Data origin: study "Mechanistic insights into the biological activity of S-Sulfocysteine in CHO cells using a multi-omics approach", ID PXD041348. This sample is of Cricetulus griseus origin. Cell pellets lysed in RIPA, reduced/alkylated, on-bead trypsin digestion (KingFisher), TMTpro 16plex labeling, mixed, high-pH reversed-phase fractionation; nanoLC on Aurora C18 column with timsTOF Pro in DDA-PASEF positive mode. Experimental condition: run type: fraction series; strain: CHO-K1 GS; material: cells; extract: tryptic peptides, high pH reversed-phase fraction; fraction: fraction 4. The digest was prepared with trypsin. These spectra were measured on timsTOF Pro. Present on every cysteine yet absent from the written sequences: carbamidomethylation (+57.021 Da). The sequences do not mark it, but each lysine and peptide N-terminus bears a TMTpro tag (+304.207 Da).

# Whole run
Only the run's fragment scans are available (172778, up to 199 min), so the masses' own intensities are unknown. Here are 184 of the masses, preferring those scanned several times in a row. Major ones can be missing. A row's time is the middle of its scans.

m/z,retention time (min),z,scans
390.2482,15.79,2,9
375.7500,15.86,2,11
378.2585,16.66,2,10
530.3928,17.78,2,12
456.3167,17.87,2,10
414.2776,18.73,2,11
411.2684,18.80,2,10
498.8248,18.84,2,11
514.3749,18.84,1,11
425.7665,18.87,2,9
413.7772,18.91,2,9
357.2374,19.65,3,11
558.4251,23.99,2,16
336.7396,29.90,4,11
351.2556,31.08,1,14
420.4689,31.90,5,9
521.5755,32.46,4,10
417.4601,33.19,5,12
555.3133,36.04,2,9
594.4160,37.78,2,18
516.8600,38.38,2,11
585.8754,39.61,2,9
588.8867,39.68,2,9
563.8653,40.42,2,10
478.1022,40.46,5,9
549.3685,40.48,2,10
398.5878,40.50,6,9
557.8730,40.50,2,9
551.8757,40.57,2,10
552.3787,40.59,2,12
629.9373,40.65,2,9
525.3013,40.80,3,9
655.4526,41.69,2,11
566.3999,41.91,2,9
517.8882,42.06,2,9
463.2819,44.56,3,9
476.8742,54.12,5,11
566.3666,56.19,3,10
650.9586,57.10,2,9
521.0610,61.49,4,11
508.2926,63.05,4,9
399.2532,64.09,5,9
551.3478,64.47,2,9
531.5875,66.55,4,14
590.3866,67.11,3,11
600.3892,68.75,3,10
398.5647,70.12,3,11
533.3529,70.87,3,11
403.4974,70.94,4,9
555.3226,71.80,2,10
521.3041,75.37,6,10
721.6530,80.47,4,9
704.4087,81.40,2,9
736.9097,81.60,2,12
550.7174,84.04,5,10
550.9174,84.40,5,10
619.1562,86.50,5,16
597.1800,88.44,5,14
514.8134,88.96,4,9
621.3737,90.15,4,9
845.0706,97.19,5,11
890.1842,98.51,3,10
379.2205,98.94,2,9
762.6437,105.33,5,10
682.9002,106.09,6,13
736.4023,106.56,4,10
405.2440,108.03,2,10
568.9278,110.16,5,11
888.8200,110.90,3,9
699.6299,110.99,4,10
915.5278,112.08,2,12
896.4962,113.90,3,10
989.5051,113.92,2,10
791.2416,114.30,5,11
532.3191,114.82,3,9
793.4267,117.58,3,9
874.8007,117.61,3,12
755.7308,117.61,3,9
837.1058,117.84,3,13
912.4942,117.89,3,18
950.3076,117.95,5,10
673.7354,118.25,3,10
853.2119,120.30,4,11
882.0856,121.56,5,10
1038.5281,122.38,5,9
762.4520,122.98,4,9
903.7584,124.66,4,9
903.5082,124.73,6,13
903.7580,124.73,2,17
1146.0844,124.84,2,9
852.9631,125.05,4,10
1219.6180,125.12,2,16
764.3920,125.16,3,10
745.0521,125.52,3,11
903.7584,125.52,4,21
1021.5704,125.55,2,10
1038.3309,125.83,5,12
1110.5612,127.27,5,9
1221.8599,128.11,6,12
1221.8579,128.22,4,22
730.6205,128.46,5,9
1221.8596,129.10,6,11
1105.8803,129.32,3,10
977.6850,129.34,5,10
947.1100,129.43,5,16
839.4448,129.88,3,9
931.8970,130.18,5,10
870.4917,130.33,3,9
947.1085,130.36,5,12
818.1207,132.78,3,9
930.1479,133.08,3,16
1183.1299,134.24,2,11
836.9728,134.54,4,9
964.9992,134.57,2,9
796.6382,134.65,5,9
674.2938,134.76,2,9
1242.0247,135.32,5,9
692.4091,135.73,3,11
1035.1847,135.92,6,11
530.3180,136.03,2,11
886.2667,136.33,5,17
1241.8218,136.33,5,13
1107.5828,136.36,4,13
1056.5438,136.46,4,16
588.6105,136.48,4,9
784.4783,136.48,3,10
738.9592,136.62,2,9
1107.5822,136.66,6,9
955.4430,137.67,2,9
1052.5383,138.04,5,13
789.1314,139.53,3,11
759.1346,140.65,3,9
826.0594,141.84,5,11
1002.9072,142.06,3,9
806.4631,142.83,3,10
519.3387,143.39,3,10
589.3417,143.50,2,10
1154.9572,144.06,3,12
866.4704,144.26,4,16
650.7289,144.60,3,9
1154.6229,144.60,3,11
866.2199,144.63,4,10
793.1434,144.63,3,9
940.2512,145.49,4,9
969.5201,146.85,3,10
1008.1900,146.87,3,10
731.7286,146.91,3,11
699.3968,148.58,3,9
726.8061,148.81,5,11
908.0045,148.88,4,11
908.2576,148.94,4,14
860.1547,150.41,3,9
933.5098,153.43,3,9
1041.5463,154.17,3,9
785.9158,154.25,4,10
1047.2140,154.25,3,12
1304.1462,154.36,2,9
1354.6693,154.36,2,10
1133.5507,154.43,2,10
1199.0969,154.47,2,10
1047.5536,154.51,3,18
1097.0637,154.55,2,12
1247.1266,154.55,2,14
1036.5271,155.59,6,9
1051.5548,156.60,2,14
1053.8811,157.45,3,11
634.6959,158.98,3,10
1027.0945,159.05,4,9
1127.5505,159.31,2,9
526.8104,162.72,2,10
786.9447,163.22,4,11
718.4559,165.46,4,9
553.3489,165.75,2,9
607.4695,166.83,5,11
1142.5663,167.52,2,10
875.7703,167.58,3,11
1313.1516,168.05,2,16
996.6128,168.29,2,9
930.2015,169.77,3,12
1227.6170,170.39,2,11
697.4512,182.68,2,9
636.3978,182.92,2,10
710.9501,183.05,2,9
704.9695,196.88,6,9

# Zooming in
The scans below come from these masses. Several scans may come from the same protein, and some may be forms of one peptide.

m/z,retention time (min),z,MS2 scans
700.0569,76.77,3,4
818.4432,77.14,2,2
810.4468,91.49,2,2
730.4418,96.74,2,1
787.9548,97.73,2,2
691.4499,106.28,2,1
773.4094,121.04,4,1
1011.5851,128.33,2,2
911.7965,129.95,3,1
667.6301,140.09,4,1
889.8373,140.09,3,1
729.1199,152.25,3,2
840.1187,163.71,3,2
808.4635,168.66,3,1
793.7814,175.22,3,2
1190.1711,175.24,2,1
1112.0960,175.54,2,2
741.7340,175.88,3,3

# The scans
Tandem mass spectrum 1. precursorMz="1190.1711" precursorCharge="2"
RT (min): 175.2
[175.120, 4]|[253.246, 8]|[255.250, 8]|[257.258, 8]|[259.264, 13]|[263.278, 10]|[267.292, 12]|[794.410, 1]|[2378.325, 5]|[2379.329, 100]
Top hit: CTEVIQTFGPSLLDILLR (about even, 60%); other (about even, 40%)
Protein: Prosaposin (Psap, A0A9J7J6G5), if the peptide is right
Matched peaks: [(175.120, "y(1)"), (794.410, "b(4)"), (2379.329, "precursor")]

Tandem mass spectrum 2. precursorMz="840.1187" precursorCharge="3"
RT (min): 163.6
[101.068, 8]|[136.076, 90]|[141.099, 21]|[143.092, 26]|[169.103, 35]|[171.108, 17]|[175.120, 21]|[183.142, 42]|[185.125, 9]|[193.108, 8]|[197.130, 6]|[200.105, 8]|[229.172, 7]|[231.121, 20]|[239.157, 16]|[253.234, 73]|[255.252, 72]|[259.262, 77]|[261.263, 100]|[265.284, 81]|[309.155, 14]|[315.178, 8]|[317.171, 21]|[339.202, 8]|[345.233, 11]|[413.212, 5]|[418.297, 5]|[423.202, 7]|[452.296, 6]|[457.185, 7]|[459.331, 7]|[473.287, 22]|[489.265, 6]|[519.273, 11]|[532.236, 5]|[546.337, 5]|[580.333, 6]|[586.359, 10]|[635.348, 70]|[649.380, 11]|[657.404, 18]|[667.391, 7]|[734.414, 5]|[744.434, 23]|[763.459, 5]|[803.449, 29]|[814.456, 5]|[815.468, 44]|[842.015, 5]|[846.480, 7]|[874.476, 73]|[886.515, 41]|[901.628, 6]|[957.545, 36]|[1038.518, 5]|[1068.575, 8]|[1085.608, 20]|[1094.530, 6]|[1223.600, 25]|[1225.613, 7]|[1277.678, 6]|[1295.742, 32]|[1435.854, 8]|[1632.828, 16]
Top hit: LGCPAAYGEPLQAAASALGAAVR (almost certain, 99%)
Protein: 40-kDa huntingtin-associated protein (LOC113837507, A0A8C2LUP6)
Matched peaks: [(136.076, "imm(Y)"), (175.120, "y(1)"), (339.202, "int(PLQ)"), (418.297, "b(1)"), (473.287, "y(5)"), (586.359, "y(6)"), (635.348, "b(3)"), (657.404, "y(7)"), (744.434, "y(8)"), (803.449, "b(5)"), (815.468, "y(9)"), (846.480, "a(6)"), (874.476, "b(6)"), (886.515, "y(10)"), (957.545, "y(11)"), (1068.575, "y(12)-NH3"), (1085.608, "y(12)"), (1223.600, "b(9)"), (1295.742, "y(14)"), (1632.828, "b(13)")]

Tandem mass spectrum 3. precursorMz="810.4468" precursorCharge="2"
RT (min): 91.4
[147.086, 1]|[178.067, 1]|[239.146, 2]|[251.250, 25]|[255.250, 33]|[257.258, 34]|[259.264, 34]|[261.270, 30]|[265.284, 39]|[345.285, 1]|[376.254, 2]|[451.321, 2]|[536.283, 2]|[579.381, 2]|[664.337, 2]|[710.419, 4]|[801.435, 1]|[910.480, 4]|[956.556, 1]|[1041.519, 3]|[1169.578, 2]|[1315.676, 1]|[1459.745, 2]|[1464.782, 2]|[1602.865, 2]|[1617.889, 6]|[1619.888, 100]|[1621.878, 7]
Top hit: ACQFVMQK (highly likely, 90%)
Protein: Prosaposin (Psap, A0A9J7J6G5)
Matched peaks: [(376.254, "b(1)"), (451.321, "y(1)"), (536.283, "b(2)"), (579.381, "y(2)"), (664.337, "b(3)"), (710.419, "y(3)"), (910.480, "b(5)"), (956.556, "y(5)"), (1041.519, "b(6)"), (1169.578, "b(7)"), (1619.888, "precursor")]

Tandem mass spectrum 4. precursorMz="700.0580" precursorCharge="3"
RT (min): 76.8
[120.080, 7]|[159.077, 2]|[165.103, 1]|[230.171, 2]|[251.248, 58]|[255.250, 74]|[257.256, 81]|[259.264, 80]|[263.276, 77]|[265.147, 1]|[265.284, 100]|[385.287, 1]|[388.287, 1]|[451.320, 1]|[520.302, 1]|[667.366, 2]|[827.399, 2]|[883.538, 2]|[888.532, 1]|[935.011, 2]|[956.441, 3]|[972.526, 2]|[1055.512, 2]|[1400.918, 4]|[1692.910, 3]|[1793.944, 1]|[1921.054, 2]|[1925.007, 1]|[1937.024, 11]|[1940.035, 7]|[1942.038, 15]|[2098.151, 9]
Top hit: TGGFCEVCKK (highly likely, 90%)
Protein: Prosaposin (Psap, A0A9J7J6G5)
Matched peaks: [(120.080, "imm(F)"), (451.320, "y(1)"), (520.302, "b(3)"), (667.366, "b(4)"), (827.399, "b(5)"), (956.441, "b(6)"), (1055.512, "b(7)"), (1692.910, "y(9)"), (2098.151, "precursor")]

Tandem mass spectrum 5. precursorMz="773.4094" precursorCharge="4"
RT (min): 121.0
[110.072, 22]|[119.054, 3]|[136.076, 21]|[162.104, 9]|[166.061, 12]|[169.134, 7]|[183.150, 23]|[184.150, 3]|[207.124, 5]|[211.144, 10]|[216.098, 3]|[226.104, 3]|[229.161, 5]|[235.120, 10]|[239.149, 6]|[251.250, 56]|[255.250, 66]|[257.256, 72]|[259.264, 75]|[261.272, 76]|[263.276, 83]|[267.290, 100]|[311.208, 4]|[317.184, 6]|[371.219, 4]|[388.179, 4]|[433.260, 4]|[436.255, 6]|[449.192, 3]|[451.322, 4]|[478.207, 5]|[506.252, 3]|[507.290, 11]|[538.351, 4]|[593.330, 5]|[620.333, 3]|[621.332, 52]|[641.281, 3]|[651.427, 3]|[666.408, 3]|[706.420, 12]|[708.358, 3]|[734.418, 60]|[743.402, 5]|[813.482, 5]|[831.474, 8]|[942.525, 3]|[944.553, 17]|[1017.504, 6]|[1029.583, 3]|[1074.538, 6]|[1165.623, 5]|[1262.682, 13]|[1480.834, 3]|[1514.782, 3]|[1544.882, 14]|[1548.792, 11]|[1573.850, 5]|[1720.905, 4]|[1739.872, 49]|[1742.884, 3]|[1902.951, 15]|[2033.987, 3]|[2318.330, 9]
Top hit: MANIPLLMYPQDHPHSQFQSK (almost certain, 99%)
Protein: Prosaposin (Psap, A0A9J7J6G5)
Matched peaks: [(110.072, "imm(H)"), (136.076, "imm(Y)"), (436.255, "b(1)"), (451.322, "y(1)"), (478.207, "int(PQDH)"), (507.290, "b(2)"), (538.351, "y(2)"), (593.330, "a(3)"), (621.332, "b(3)"), (666.408, "y(3)"), (706.420, "a(4)"), (734.418, "b(4)"), (813.482, "y(4)"), (831.474, "b(5)"), (944.553, "b(6)"), (1017.504, "y(14)²⁺"), (1165.623, "y(7)"), (1262.682, "y(8)"), (1514.782, "y(10)"), (1739.872, "y(12)"), (1902.951, "y(13)"), (2033.987, "y(14)")]

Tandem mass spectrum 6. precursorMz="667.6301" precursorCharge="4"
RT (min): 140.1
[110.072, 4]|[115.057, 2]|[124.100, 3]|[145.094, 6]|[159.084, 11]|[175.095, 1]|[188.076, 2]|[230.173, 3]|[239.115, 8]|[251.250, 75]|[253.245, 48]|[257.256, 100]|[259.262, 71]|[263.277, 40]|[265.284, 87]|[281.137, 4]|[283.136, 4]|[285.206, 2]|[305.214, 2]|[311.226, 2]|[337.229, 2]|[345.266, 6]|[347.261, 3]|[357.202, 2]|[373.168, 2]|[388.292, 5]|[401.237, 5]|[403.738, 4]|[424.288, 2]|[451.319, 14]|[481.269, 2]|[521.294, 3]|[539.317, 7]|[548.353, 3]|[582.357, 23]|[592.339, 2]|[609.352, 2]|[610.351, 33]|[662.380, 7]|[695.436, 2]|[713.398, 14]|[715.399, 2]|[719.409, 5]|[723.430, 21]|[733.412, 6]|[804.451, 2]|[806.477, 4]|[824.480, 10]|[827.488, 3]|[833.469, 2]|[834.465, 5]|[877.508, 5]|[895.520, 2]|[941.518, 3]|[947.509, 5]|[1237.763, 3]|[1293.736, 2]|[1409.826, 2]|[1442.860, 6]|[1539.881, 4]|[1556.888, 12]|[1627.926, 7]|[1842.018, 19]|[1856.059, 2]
Top hit: FSALTANKDAVDLMMK (almost certain, 99%)
Protein: Prosaposin (Psap, A0A9J7J6G5)
Matched peaks: [(305.214, "tag ion"), (357.202, "y(3)²⁺"), (424.288, "a(1)"), (451.319, "y(1)"), (539.317, "b(2)"), (582.357, "y(2)"), (592.339, "b(3)-H2O"), (610.351, "b(3)"), (662.380, "int(NKD)"), (695.436, "a(4)"), (713.398, "y(3)"), (723.430, "b(4)"), (733.412, "int(ANKD)"), (806.477, "b(5)-H2O"), (824.480, "b(5)"), (877.508, "b(6)-H2O"), (895.520, "b(6)"), (941.518, "y(5)"), (1556.888, "b(9)"), (1627.926, "b(10)"), (1842.018, "b(12)")]

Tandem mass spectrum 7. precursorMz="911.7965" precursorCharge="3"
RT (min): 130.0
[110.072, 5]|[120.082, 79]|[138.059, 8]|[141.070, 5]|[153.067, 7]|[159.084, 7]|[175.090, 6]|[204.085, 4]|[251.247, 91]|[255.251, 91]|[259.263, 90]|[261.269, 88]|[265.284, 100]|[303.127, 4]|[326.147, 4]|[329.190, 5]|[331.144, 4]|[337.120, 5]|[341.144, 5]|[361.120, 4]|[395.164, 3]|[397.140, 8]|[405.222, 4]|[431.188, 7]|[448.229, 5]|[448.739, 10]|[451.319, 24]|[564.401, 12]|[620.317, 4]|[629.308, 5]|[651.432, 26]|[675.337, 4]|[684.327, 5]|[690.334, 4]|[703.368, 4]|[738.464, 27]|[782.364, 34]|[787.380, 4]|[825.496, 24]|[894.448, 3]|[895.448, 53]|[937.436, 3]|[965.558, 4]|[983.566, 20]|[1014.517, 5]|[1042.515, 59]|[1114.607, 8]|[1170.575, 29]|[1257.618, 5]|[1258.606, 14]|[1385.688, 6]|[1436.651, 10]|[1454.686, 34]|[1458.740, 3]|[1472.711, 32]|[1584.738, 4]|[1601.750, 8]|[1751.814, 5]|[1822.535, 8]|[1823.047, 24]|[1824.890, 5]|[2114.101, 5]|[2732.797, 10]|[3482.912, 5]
Top hit: TTCDLFQSQSFMASSSSIK (almost certain, 99%)
Protein: Septin (Septin10, A0A9J7J2A4)
Matched peaks: [(120.082, "imm(F)"), (303.127, "int(SQS)"), (431.188, "int(QSQS)"), (451.319, "y(1)"), (564.401, "y(2)"), (651.432, "y(3)"), (738.464, "y(4)"), (782.364, "b(4)"), (825.496, "y(5)"), (895.448, "b(5)"), (965.558, "y(7)-H2O"), (983.566, "y(7)"), (1014.517, "a(6)"), (1042.515, "b(6)"), (1114.607, "y(8)"), (1170.575, "b(7)"), (1257.618, "b(8)"), (1454.686, "b(10)-H2O"), (1458.740, "y(11)-H2O"), (1601.750, "b(11)-H2O")]

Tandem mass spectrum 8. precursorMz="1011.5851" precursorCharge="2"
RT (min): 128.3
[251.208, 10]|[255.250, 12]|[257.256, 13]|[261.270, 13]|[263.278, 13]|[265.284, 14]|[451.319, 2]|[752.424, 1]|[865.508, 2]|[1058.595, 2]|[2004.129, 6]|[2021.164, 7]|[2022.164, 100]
Top hit: NNALNQVVLWDK (highly likely, 90%)
Protein: Signal peptidase complex subunit 3 (Spcs3, A0A8C2M9I5)
Matched peaks: [(451.319, "y(1)"), (752.424, "y(3)"), (865.508, "y(4)"), (1058.595, "b(7)"), (2022.164, "precursor")]

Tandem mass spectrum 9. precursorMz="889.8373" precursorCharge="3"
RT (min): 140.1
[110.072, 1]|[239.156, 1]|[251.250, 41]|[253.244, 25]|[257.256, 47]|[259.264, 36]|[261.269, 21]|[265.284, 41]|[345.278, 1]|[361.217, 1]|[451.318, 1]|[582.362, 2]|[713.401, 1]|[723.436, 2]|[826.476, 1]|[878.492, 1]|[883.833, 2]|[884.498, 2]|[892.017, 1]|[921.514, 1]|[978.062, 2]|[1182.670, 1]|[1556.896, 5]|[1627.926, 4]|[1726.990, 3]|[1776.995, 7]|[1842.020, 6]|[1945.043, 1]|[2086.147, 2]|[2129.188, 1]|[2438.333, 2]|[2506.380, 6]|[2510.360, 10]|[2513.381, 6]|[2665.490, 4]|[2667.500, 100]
The same neutral mass as scan 6, in a different charge state and at about the same time. Shared peaks include scan 6's b(4), b(9), b(10), b(12), y(1), y(2) and y(3).
Top hit: FSALTANKDAVDLMMK (highly likely, 90%)
Protein: Prosaposin (Psap, A0A9J7J6G5)
Matched peaks: [(451.318, "y(1)"), (582.362, "y(2)"), (713.401, "y(3)"), (723.436, "b(4)"), (826.476, "y(4)"), (878.492, "y(10)-NH3²⁺"), (883.833, "precursor-H2O³⁺"), (921.514, "b(12)²⁺"), (978.062, "b(13)²⁺"), (1556.896, "b(9)"), (1627.926, "b(10)"), (1726.990, "b(11)"), (1842.020, "b(12)"), (1945.043, "y(12)"), (2086.147, "b(14)"), (2129.188, "y(14)"), (2667.500, "precursor")]

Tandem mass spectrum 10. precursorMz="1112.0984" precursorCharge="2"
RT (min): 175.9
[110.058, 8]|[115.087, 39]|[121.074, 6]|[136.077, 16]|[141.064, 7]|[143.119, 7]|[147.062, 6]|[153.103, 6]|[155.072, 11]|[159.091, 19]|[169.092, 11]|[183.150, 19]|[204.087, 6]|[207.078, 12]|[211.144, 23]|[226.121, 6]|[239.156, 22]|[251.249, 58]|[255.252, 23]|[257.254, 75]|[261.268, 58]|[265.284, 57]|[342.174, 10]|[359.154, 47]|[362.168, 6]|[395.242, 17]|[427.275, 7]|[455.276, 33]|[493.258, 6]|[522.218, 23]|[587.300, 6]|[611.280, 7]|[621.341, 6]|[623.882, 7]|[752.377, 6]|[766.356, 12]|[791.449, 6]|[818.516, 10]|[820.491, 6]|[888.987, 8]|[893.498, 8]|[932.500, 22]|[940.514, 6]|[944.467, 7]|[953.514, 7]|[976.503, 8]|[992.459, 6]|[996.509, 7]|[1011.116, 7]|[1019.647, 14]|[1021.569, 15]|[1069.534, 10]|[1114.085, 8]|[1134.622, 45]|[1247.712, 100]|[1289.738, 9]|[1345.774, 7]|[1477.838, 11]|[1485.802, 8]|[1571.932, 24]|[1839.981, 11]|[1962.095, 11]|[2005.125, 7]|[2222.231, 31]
Top hit: VVAPFMANIPLLMYPQD (about even, 45%); other (about even, 55%)
Protein: Prosaposin (Psap, A0A9J7J6G5), if the peptide is right
Matched peaks: [(136.077, "imm(Y)"), (359.154, "y(3)"), (522.218, "y(4)"), (766.356, "y(6)"), (818.516, "b(5)"), (1134.622, "b(8)"), (1247.712, "b(9)"), (1962.095, "b(15)")]

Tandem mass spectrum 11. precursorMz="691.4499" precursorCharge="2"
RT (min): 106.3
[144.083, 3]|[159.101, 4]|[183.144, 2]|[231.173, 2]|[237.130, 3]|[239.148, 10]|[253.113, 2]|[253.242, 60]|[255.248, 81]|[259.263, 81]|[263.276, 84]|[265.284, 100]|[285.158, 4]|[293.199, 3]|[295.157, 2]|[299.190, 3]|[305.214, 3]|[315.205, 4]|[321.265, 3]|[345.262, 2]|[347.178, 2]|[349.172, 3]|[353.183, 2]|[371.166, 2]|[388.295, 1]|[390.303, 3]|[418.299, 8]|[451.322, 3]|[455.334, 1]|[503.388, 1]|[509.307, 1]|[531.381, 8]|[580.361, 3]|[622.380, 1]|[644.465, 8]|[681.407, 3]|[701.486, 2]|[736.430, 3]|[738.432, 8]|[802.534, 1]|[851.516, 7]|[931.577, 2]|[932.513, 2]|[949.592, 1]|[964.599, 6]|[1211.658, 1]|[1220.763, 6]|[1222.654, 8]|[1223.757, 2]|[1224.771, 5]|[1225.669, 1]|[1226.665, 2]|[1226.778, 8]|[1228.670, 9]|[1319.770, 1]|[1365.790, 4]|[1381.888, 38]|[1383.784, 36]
Top hit: LLLGTEK (highly likely, 90%)
Protein: Prosaposin (Psap, A0A9J7J6G5)
Matched peaks: [(305.214, "tag ion"), (390.303, "a(1)"), (418.299, "b(1)"), (451.322, "y(1)"), (503.388, "a(2)"), (531.381, "b(2)"), (580.361, "y(2)"), (644.465, "b(3)"), (681.407, "y(3)"), (701.486, "b(4)"), (738.432, "y(4)"), (802.534, "b(5)"), (851.516, "y(5)"), (931.577, "b(6)"), (964.599, "y(6)"), (1381.888, "precursor")]

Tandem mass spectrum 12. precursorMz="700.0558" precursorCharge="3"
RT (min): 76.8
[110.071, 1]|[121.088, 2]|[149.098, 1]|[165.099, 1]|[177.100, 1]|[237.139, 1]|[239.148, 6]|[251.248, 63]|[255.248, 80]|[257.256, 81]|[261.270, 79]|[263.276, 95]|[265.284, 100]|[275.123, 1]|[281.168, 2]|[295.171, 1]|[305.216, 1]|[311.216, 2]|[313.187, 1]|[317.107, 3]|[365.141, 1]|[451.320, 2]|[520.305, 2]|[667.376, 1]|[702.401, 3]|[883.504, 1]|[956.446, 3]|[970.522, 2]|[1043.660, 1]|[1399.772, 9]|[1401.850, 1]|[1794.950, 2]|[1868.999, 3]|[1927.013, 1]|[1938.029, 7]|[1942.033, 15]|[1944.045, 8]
Same precursor as scan 4 and at about the same time. The peaks in common include that scan's b(3), b(4), b(6) and y(1).
Top hit: TGGFCEVCKK (highly likely, 90%)
Protein: Prosaposin (Psap, A0A9J7J6G5)
Matched peaks: [(305.216, "tag ion"), (451.320, "y(1)"), (520.305, "b(3)"), (667.376, "b(4)"), (956.446, "b(6)"), (1043.660, "y(3)")]

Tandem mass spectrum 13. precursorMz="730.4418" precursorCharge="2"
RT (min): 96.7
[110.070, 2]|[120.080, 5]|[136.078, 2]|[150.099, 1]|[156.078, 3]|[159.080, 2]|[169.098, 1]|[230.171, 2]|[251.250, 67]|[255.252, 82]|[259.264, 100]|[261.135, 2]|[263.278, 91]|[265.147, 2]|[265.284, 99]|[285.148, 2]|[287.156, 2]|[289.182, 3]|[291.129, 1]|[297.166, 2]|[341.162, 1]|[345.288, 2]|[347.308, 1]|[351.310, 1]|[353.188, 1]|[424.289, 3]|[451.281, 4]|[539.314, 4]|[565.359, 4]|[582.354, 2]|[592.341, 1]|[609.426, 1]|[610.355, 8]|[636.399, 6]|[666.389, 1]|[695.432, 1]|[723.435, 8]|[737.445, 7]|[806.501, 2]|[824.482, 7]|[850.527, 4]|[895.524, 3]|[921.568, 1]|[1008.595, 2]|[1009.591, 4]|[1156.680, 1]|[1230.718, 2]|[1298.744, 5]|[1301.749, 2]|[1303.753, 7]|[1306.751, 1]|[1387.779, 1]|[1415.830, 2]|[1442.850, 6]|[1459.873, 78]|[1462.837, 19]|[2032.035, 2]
Relative to scan 6, this peptide measures about 1207.62 Da lighter. Recurring here: that scan's b(2), b(3), b(4), b(5) and b(6).
Top hit: FSALTANK (highly likely, 90%)
Protein: Prosaposin (Psap, A0A9J7J6G5)
Matched peaks: [(120.080, "imm(F)"), (424.289, "a(1)"), (539.314, "b(2)"), (565.359, "y(2)"), (582.354, "a(3)"), (592.341, "b(3)-H2O"), (610.355, "b(3)"), (636.399, "y(3)"), (723.435, "b(4)"), (737.445, "y(4)"), (824.482, "b(5)"), (850.527, "y(5)"), (895.524, "b(6)"), (921.568, "y(6)"), (1008.595, "y(7)"), (1459.873, "precursor")]

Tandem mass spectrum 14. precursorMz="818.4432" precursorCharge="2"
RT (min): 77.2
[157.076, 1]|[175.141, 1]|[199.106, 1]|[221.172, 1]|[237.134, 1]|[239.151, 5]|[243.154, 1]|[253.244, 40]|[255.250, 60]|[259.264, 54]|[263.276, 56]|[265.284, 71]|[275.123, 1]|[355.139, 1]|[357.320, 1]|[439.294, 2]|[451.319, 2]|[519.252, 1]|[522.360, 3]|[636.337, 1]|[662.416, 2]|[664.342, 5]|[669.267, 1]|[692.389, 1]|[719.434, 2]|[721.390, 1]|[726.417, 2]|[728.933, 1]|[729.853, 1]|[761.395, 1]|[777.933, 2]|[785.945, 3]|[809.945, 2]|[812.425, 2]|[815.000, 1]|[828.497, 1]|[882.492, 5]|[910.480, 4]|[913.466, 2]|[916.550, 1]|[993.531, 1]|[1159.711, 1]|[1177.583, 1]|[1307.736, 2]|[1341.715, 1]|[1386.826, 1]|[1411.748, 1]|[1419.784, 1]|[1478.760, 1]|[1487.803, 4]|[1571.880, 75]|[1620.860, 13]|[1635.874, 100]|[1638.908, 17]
Relative to scan 3, this peptide measures about 15.99 Da heavier. Shared peaks include scan 3's b(3), b(5) and y(1). Moved by the same mass: scan 3's y(3) to 726.417.
Top hit: ACQFVM[+15.9949]QK (highly likely, 90%)
Protein: Prosaposin (Psap, A0A9J7J6G5)
Matched peaks: [(451.319, "y(1)"), (636.337, "a(3)"), (662.416, "y(3)-CH4SO"), (664.342, "b(3)"), (726.417, "y(3)"), (809.945, "precursor-NH3²⁺"), (910.480, "b(5)"), (1635.874, "precursor")]

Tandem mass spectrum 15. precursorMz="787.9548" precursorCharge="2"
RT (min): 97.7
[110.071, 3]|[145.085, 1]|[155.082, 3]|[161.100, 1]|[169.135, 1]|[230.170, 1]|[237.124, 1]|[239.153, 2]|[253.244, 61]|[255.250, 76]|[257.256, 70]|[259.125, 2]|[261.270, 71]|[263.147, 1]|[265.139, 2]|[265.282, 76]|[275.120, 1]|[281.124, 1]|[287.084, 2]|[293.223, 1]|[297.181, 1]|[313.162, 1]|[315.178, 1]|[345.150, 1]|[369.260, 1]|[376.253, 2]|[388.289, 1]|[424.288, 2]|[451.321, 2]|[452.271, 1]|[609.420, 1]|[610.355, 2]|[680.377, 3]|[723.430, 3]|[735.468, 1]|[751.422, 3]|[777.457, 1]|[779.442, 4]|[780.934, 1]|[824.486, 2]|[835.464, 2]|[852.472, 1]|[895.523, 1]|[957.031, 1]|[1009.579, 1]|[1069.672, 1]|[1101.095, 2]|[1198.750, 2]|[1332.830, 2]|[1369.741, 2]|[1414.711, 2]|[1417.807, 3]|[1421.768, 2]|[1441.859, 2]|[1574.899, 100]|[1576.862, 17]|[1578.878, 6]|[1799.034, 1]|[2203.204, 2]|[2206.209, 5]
Compared with scan 13, this peptide measures about 115.03 Da heavier. The peaks in common include scan 13's b(3), b(4), b(5) and b(6). Shifted by that mass: scan 13's y(2) to 680.377 (y(3) here), y(3) to 751.422 (y(4) here), y(4) to 852.472 (y(5) here).
Top hit: FSALTANKD (more likely than not, 80%); other (less likely, 20%)
Protein: Prosaposin (Psap, A0A9J7J6G5), if the peptide is right
Matched peaks: [(424.288, "a(1)"), (610.355, "b(3)"), (680.377, "y(3)"), (723.430, "b(4)"), (751.422, "y(4)"), (779.442, "precursor-NH3²⁺"), (824.486, "b(5)"), (835.464, "y(5)-NH3"), (852.472, "y(5)"), (895.523, "b(6)"), (1009.579, "b(7)"), (1441.859, "b(8)"), (1574.899, "precursor")]

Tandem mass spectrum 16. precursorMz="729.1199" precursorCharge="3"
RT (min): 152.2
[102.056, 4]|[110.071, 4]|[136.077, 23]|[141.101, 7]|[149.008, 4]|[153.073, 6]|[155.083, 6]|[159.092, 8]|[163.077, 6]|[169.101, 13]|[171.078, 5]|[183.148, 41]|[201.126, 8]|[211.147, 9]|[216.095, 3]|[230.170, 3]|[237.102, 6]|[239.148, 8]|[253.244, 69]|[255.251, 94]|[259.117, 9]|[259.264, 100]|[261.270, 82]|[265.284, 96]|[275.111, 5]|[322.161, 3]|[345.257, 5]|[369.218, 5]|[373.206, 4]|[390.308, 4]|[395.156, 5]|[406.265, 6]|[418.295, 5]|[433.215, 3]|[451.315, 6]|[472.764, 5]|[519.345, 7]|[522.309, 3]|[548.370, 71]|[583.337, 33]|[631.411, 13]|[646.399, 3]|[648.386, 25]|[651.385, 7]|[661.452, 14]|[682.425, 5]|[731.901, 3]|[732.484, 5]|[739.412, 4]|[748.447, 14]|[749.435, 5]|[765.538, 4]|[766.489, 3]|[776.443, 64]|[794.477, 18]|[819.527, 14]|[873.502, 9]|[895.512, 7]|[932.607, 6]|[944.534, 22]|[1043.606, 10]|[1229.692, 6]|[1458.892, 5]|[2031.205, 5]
Top hit: TLEQPAVPILSALPK (almost certain, 99%)
Protein: Prosaposin (Psap, A0A9J7J6G5)
Matched peaks: [(102.056, "imm(E)"), (406.265, "b(1)"), (451.315, "y(1)"), (519.345, "b(2)"), (548.370, "y(2)"), (648.386, "b(3)"), (661.452, "y(3)"), (732.484, "y(4)"), (748.447, "a(4)"), (776.443, "b(4)"), (819.527, "y(5)"), (873.502, "b(5)"), (932.607, "y(6)"), (944.534, "b(6)"), (1043.606, "b(7)")]

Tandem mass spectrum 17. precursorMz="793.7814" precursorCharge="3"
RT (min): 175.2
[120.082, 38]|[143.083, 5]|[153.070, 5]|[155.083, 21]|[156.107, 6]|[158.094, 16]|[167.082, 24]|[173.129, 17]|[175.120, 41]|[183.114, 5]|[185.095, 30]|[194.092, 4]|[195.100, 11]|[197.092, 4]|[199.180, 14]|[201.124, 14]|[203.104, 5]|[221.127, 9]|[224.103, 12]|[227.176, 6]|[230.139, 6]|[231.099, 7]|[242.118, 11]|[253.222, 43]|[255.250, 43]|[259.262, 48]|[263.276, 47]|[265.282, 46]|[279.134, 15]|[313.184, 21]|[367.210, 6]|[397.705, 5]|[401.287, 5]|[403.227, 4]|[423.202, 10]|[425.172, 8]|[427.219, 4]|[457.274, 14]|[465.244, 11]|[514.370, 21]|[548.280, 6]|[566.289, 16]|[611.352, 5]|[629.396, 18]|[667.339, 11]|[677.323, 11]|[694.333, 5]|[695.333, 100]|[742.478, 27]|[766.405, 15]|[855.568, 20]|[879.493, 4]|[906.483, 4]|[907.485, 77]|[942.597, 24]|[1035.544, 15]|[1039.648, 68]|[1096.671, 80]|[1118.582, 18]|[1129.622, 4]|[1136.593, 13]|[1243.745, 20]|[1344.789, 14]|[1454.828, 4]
Top hit: CTEVIQTFGPSLLDILLR (almost certain, 99%)
Protein: Prosaposin (Psap, A0A9J7J6G5)
Matched peaks: [(120.082, "imm(F)"), (155.083, "int(GP)"), (158.094, "y(1)-NH3"), (173.129, "int(SL-CO)"), (175.120, "y(1)"), (183.114, "int(SL-H2O)"), (199.180, "int(LL-CO)"), (201.124, "int(SL)"), (203.104, "int(TE-CO)"), (227.176, "int(LL)"), (231.099, "int(TE)"), (401.287, "y(3)"), (465.244, "b(1)"), (514.370, "y(4)"), (548.280, "b(2)-H2O"), (566.289, "b(2)"), (629.396, "y(5)"), (667.339, "a(3)"), (677.323, "b(3)-H2O"), (695.333, "b(3)"), (742.478, "y(6)"), (855.568, "y(7)"), (879.493, "a(5)"), (907.485, "b(5)"), (942.597, "y(8)"), (1035.544, "b(6)"), (1039.648, "y(9)"), (1096.671, "y(10)"), (1118.582, "b(7)-H2O"), (1136.593, "b(7)"), (1243.745, "y(11)"), (1344.789, "y(12)"), (1454.828, "y(13)-H2O")]

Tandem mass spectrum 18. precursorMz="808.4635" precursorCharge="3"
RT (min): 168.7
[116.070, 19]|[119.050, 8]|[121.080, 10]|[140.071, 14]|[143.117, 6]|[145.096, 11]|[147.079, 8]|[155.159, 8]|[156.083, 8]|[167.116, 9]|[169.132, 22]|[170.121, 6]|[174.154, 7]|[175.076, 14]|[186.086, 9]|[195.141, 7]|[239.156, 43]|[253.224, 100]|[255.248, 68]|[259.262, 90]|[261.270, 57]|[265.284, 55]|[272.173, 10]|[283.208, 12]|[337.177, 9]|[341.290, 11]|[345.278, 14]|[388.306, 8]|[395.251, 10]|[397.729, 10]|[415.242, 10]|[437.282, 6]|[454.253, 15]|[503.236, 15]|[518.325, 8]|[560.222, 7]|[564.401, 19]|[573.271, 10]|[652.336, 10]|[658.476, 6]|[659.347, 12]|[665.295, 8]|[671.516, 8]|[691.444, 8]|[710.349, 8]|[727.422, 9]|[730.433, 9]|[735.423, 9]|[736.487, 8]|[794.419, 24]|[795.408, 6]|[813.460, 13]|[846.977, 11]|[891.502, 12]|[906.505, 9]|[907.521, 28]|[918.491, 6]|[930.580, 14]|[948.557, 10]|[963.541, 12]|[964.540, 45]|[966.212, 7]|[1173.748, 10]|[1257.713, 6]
Top hit: NVFELGPPVMLDAATLK (highly likely, 90%)
Protein: Interferon-related developmental regulator 1 (Ifrd1, A0A8C2MY80)
Matched peaks: [(518.325, "b(2)"), (564.401, "y(2)"), (730.433, "y(11)²⁺"), (736.487, "y(4)"), (907.521, "b(5)"), (964.540, "b(6)"), (1257.713, "b(9)")]

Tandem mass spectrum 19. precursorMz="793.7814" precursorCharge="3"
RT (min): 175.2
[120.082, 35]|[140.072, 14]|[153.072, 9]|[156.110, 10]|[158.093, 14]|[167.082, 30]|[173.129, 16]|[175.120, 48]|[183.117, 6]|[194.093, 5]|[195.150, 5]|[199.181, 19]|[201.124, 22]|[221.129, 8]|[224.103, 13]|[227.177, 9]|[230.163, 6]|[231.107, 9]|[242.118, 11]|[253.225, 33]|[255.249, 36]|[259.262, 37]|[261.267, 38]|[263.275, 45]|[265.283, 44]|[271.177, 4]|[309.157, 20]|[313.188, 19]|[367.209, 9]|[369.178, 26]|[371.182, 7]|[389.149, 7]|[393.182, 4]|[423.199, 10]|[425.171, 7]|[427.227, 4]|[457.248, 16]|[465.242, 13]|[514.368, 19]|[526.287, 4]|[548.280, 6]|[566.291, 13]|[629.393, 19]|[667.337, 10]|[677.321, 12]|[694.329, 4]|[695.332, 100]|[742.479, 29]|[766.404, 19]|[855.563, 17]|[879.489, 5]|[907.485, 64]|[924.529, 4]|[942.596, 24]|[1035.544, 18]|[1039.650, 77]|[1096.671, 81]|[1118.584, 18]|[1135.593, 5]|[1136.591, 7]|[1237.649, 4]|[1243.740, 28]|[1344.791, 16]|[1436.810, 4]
The same precursor as scan 17 and at about the same time. The peaks in common include scan 17's y(5), y(6), y(7), y(8), y(9), y(10), y(11) and y(12).
Top hit: CTEVIQTFGPSLLDILLR (almost certain, 99%)
Protein: Prosaposin (Psap, A0A9J7J6G5)
Matched peaks: [(120.082, "imm(F)"), (158.093, "y(1)-NH3"), (173.129, "int(SL-CO)"), (175.120, "y(1)"), (199.181, "int(LL-CO)"), (201.124, "int(SL)"), (227.177, "int(LL)"), (271.177, "y(2)-NH3"), (465.242, "b(1)"), (514.368, "y(4)"), (526.287, "int(PSLLD)"), (548.280, "b(2)-H2O"), (566.291, "b(2)"), (629.393, "y(5)"), (667.337, "a(3)"), (677.321, "b(3)-H2O"), (695.332, "b(3)"), (742.479, "y(6)"), (855.563, "y(7)"), (879.489, "a(5)"), (907.485, "b(5)"), (942.596, "y(8)"), (1035.544, "b(6)"), (1039.650, "y(9)"), (1096.671, "y(10)"), (1118.584, "b(7)-H2O"), (1136.591, "b(7)"), (1243.740, "y(11)"), (1344.791, "y(12)")]

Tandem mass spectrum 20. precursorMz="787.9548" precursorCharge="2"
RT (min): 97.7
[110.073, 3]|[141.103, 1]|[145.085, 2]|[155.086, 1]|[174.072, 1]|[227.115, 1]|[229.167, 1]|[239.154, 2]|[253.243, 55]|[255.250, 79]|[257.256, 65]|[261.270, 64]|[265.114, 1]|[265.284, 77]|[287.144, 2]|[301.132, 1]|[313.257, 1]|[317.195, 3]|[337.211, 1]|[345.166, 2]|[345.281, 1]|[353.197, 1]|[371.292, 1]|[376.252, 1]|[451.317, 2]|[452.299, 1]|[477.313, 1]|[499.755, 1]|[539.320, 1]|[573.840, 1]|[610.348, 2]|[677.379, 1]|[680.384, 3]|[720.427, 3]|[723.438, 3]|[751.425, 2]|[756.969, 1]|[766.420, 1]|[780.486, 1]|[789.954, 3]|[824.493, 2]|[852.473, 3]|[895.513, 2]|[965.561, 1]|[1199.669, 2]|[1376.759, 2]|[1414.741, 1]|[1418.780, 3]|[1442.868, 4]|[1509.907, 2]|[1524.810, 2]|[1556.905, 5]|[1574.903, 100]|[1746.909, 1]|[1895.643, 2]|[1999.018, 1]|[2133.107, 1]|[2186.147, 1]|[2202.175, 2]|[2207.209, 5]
Compared with scan 13, this peptide measures about 115.03 Da heavier. Shared peaks include scan 13's b(2), b(3), b(4), b(5) and b(6). Shifted by that mass: scan 13's y(2) to 680.384 (y(3) here), y(3) to 751.425 (y(4) here), y(4) to 852.473 (y(5) here), y(5) to 965.561 (y(6) here).
Top hit: FSALTANKD (more likely than not, 70%); other (less likely, 30%)
Protein: Prosaposin (Psap, A0A9J7J6G5), if the peptide is right
Matched peaks: [(539.320, "b(2)"), (610.348, "b(3)"), (680.384, "y(3)"), (723.438, "b(4)"), (751.425, "y(4)"), (824.493, "b(5)"), (852.473, "y(5)"), (895.513, "b(6)"), (965.561, "y(6)"), (1574.903, "precursor")]

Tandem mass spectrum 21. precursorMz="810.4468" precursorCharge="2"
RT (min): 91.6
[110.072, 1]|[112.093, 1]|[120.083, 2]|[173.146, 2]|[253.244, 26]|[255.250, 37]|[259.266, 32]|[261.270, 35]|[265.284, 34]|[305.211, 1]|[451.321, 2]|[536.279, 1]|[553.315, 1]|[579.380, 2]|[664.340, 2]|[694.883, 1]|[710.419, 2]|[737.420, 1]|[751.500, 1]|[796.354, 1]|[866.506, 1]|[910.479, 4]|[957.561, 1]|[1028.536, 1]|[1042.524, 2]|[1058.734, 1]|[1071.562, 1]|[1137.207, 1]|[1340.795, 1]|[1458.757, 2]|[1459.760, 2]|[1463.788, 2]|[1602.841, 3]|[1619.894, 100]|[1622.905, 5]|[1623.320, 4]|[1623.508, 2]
Same precursor as scan 3 and at about the same time. Shared peaks include scan 3's b(2), b(3), b(5), y(1), y(2) and y(3).
Top hit: ACQFVMQK (highly likely, 90%)
Protein: Prosaposin (Psap, A0A9J7J6G5)
Matched peaks: [(120.083, "imm(F)"), (451.321, "y(1)"), (536.279, "b(2)"), (579.380, "y(2)"), (664.340, "b(3)"), (710.419, "y(3)"), (910.479, "b(5)"), (1619.894, "precursor")]

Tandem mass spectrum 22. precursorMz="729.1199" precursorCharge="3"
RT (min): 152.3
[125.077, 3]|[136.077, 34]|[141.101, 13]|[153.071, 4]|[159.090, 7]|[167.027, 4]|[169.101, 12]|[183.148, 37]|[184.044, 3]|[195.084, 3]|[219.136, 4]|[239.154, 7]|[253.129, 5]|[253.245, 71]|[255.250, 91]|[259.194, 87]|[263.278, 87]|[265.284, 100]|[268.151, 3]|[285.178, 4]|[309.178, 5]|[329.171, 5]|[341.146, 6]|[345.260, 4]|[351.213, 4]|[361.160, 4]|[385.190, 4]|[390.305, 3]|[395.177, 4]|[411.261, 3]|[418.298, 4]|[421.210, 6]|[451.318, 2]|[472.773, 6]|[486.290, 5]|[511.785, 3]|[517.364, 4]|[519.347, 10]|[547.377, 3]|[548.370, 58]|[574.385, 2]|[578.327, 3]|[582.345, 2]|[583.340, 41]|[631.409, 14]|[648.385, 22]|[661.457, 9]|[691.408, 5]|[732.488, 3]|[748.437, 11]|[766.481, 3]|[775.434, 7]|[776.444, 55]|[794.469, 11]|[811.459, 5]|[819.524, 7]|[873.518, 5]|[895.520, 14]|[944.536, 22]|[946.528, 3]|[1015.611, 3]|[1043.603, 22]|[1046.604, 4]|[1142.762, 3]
Same precursor as scan 16 and at about the same time. Recurring here: scan 16's b(4), b(6), b(7), y(1), y(2), y(3), y(4) and y(5).
Top hit: TLEQPAVPILSALPK (almost certain, 99%)
Protein: Prosaposin (Psap, A0A9J7J6G5)
Matched peaks: [(411.261, "int(PILS)"), (451.318, "y(1)"), (519.347, "b(2)"), (548.370, "y(2)"), (648.385, "b(3)"), (661.457, "y(3)"), (732.488, "y(4)"), (776.444, "b(4)"), (819.524, "y(5)"), (944.536, "b(6)"), (1015.611, "a(7)"), (1043.603, "b(7)"), (1142.762, "y(8)")]

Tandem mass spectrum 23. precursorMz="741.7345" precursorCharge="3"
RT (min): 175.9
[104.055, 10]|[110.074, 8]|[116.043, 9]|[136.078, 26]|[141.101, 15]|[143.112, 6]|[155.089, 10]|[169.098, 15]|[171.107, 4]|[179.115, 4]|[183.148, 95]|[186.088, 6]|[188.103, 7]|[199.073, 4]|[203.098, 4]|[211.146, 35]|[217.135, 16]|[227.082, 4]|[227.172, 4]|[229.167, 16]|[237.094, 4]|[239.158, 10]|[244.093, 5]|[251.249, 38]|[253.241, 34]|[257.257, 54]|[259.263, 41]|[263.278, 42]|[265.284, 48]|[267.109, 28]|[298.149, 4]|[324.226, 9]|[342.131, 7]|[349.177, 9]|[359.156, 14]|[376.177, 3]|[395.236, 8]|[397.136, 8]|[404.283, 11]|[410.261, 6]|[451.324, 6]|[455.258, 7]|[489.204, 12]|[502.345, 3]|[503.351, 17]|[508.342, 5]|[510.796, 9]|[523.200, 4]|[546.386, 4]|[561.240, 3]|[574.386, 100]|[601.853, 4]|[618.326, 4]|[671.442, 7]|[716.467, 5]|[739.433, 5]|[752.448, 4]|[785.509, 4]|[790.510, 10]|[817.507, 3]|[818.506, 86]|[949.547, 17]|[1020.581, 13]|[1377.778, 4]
Top hit: VVAPFMANIPLLMYPQD (almost certain, 99%)
Protein: Prosaposin (Psap, A0A9J7J6G5)
Matched peaks: [(104.055, "imm(M)"), (136.078, "imm(Y)"), (244.093, "y(2)-H2O"), (324.226, "int(IPL)"), (342.131, "y(3)-NH3"), (359.156, "y(3)"), (404.283, "b(1)"), (503.351, "b(2)"), (546.386, "a(3)"), (574.386, "b(3)"), (671.442, "b(4)"), (790.510, "a(5)"), (818.506, "b(5)"), (949.547, "b(6)"), (1020.581, "b(7)")]

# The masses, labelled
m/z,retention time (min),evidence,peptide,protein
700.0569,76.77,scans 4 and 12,TGGFCEVCKK,Psap
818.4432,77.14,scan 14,ACQFVM[+15.9949]QK,Psap
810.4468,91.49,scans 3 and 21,ACQFVMQK,Psap
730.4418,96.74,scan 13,FSALTANK,Psap
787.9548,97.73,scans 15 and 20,FSALTANKD (uncertain),"Psap, if the peptide is right"
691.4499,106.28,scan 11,LLLGTEK,Psap
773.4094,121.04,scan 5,MANIPLLMYPQDHPHSQFQSK,Psap
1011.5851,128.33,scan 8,NNALNQVVLWDK,Spcs3
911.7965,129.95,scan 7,TTCDLFQSQSFMASSSSIK,Septin10
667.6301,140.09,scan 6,FSALTANKDAVDLMMK,Psap
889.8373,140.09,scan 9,FSALTANKDAVDLMMK,Psap
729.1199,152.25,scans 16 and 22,TLEQPAVPILSALPK,Psap
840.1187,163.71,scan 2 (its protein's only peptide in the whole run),LGCPAAYGEPLQAAASALGAAVR,40-kDa huntingtin-associated protein (A0A8C2LUP6) (rests on one peptide)
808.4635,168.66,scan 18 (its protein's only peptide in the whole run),NVFELGPPVMLDAATLK,Ifrd1 (rests on one peptide)
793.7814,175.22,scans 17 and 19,CTEVIQTFGPSLLDILLR,Psap
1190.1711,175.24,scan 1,CTEVIQTFGPSLLDILLR (uncertain),"Psap, if the peptide is right"
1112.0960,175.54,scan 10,VVAPFMANIPLLMYPQD (only a guess),"Psap, if the peptide is right"
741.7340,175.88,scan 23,VVAPFMANIPLLMYPQD,Psap

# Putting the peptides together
- Scans 3, 4, 5, 6, 9, 11, 12, 13, 14, 16, 17, 19, 21, 22 and 23: 9 peptides of Prosaposin (Psap, A0A9J7J6G5). These scans cover residues 167-192, 305-328, 345-362, 384-398, 411-420 and 494-500 of its 530 residues. Scans 1, 10, 15 and 20 may belong here too.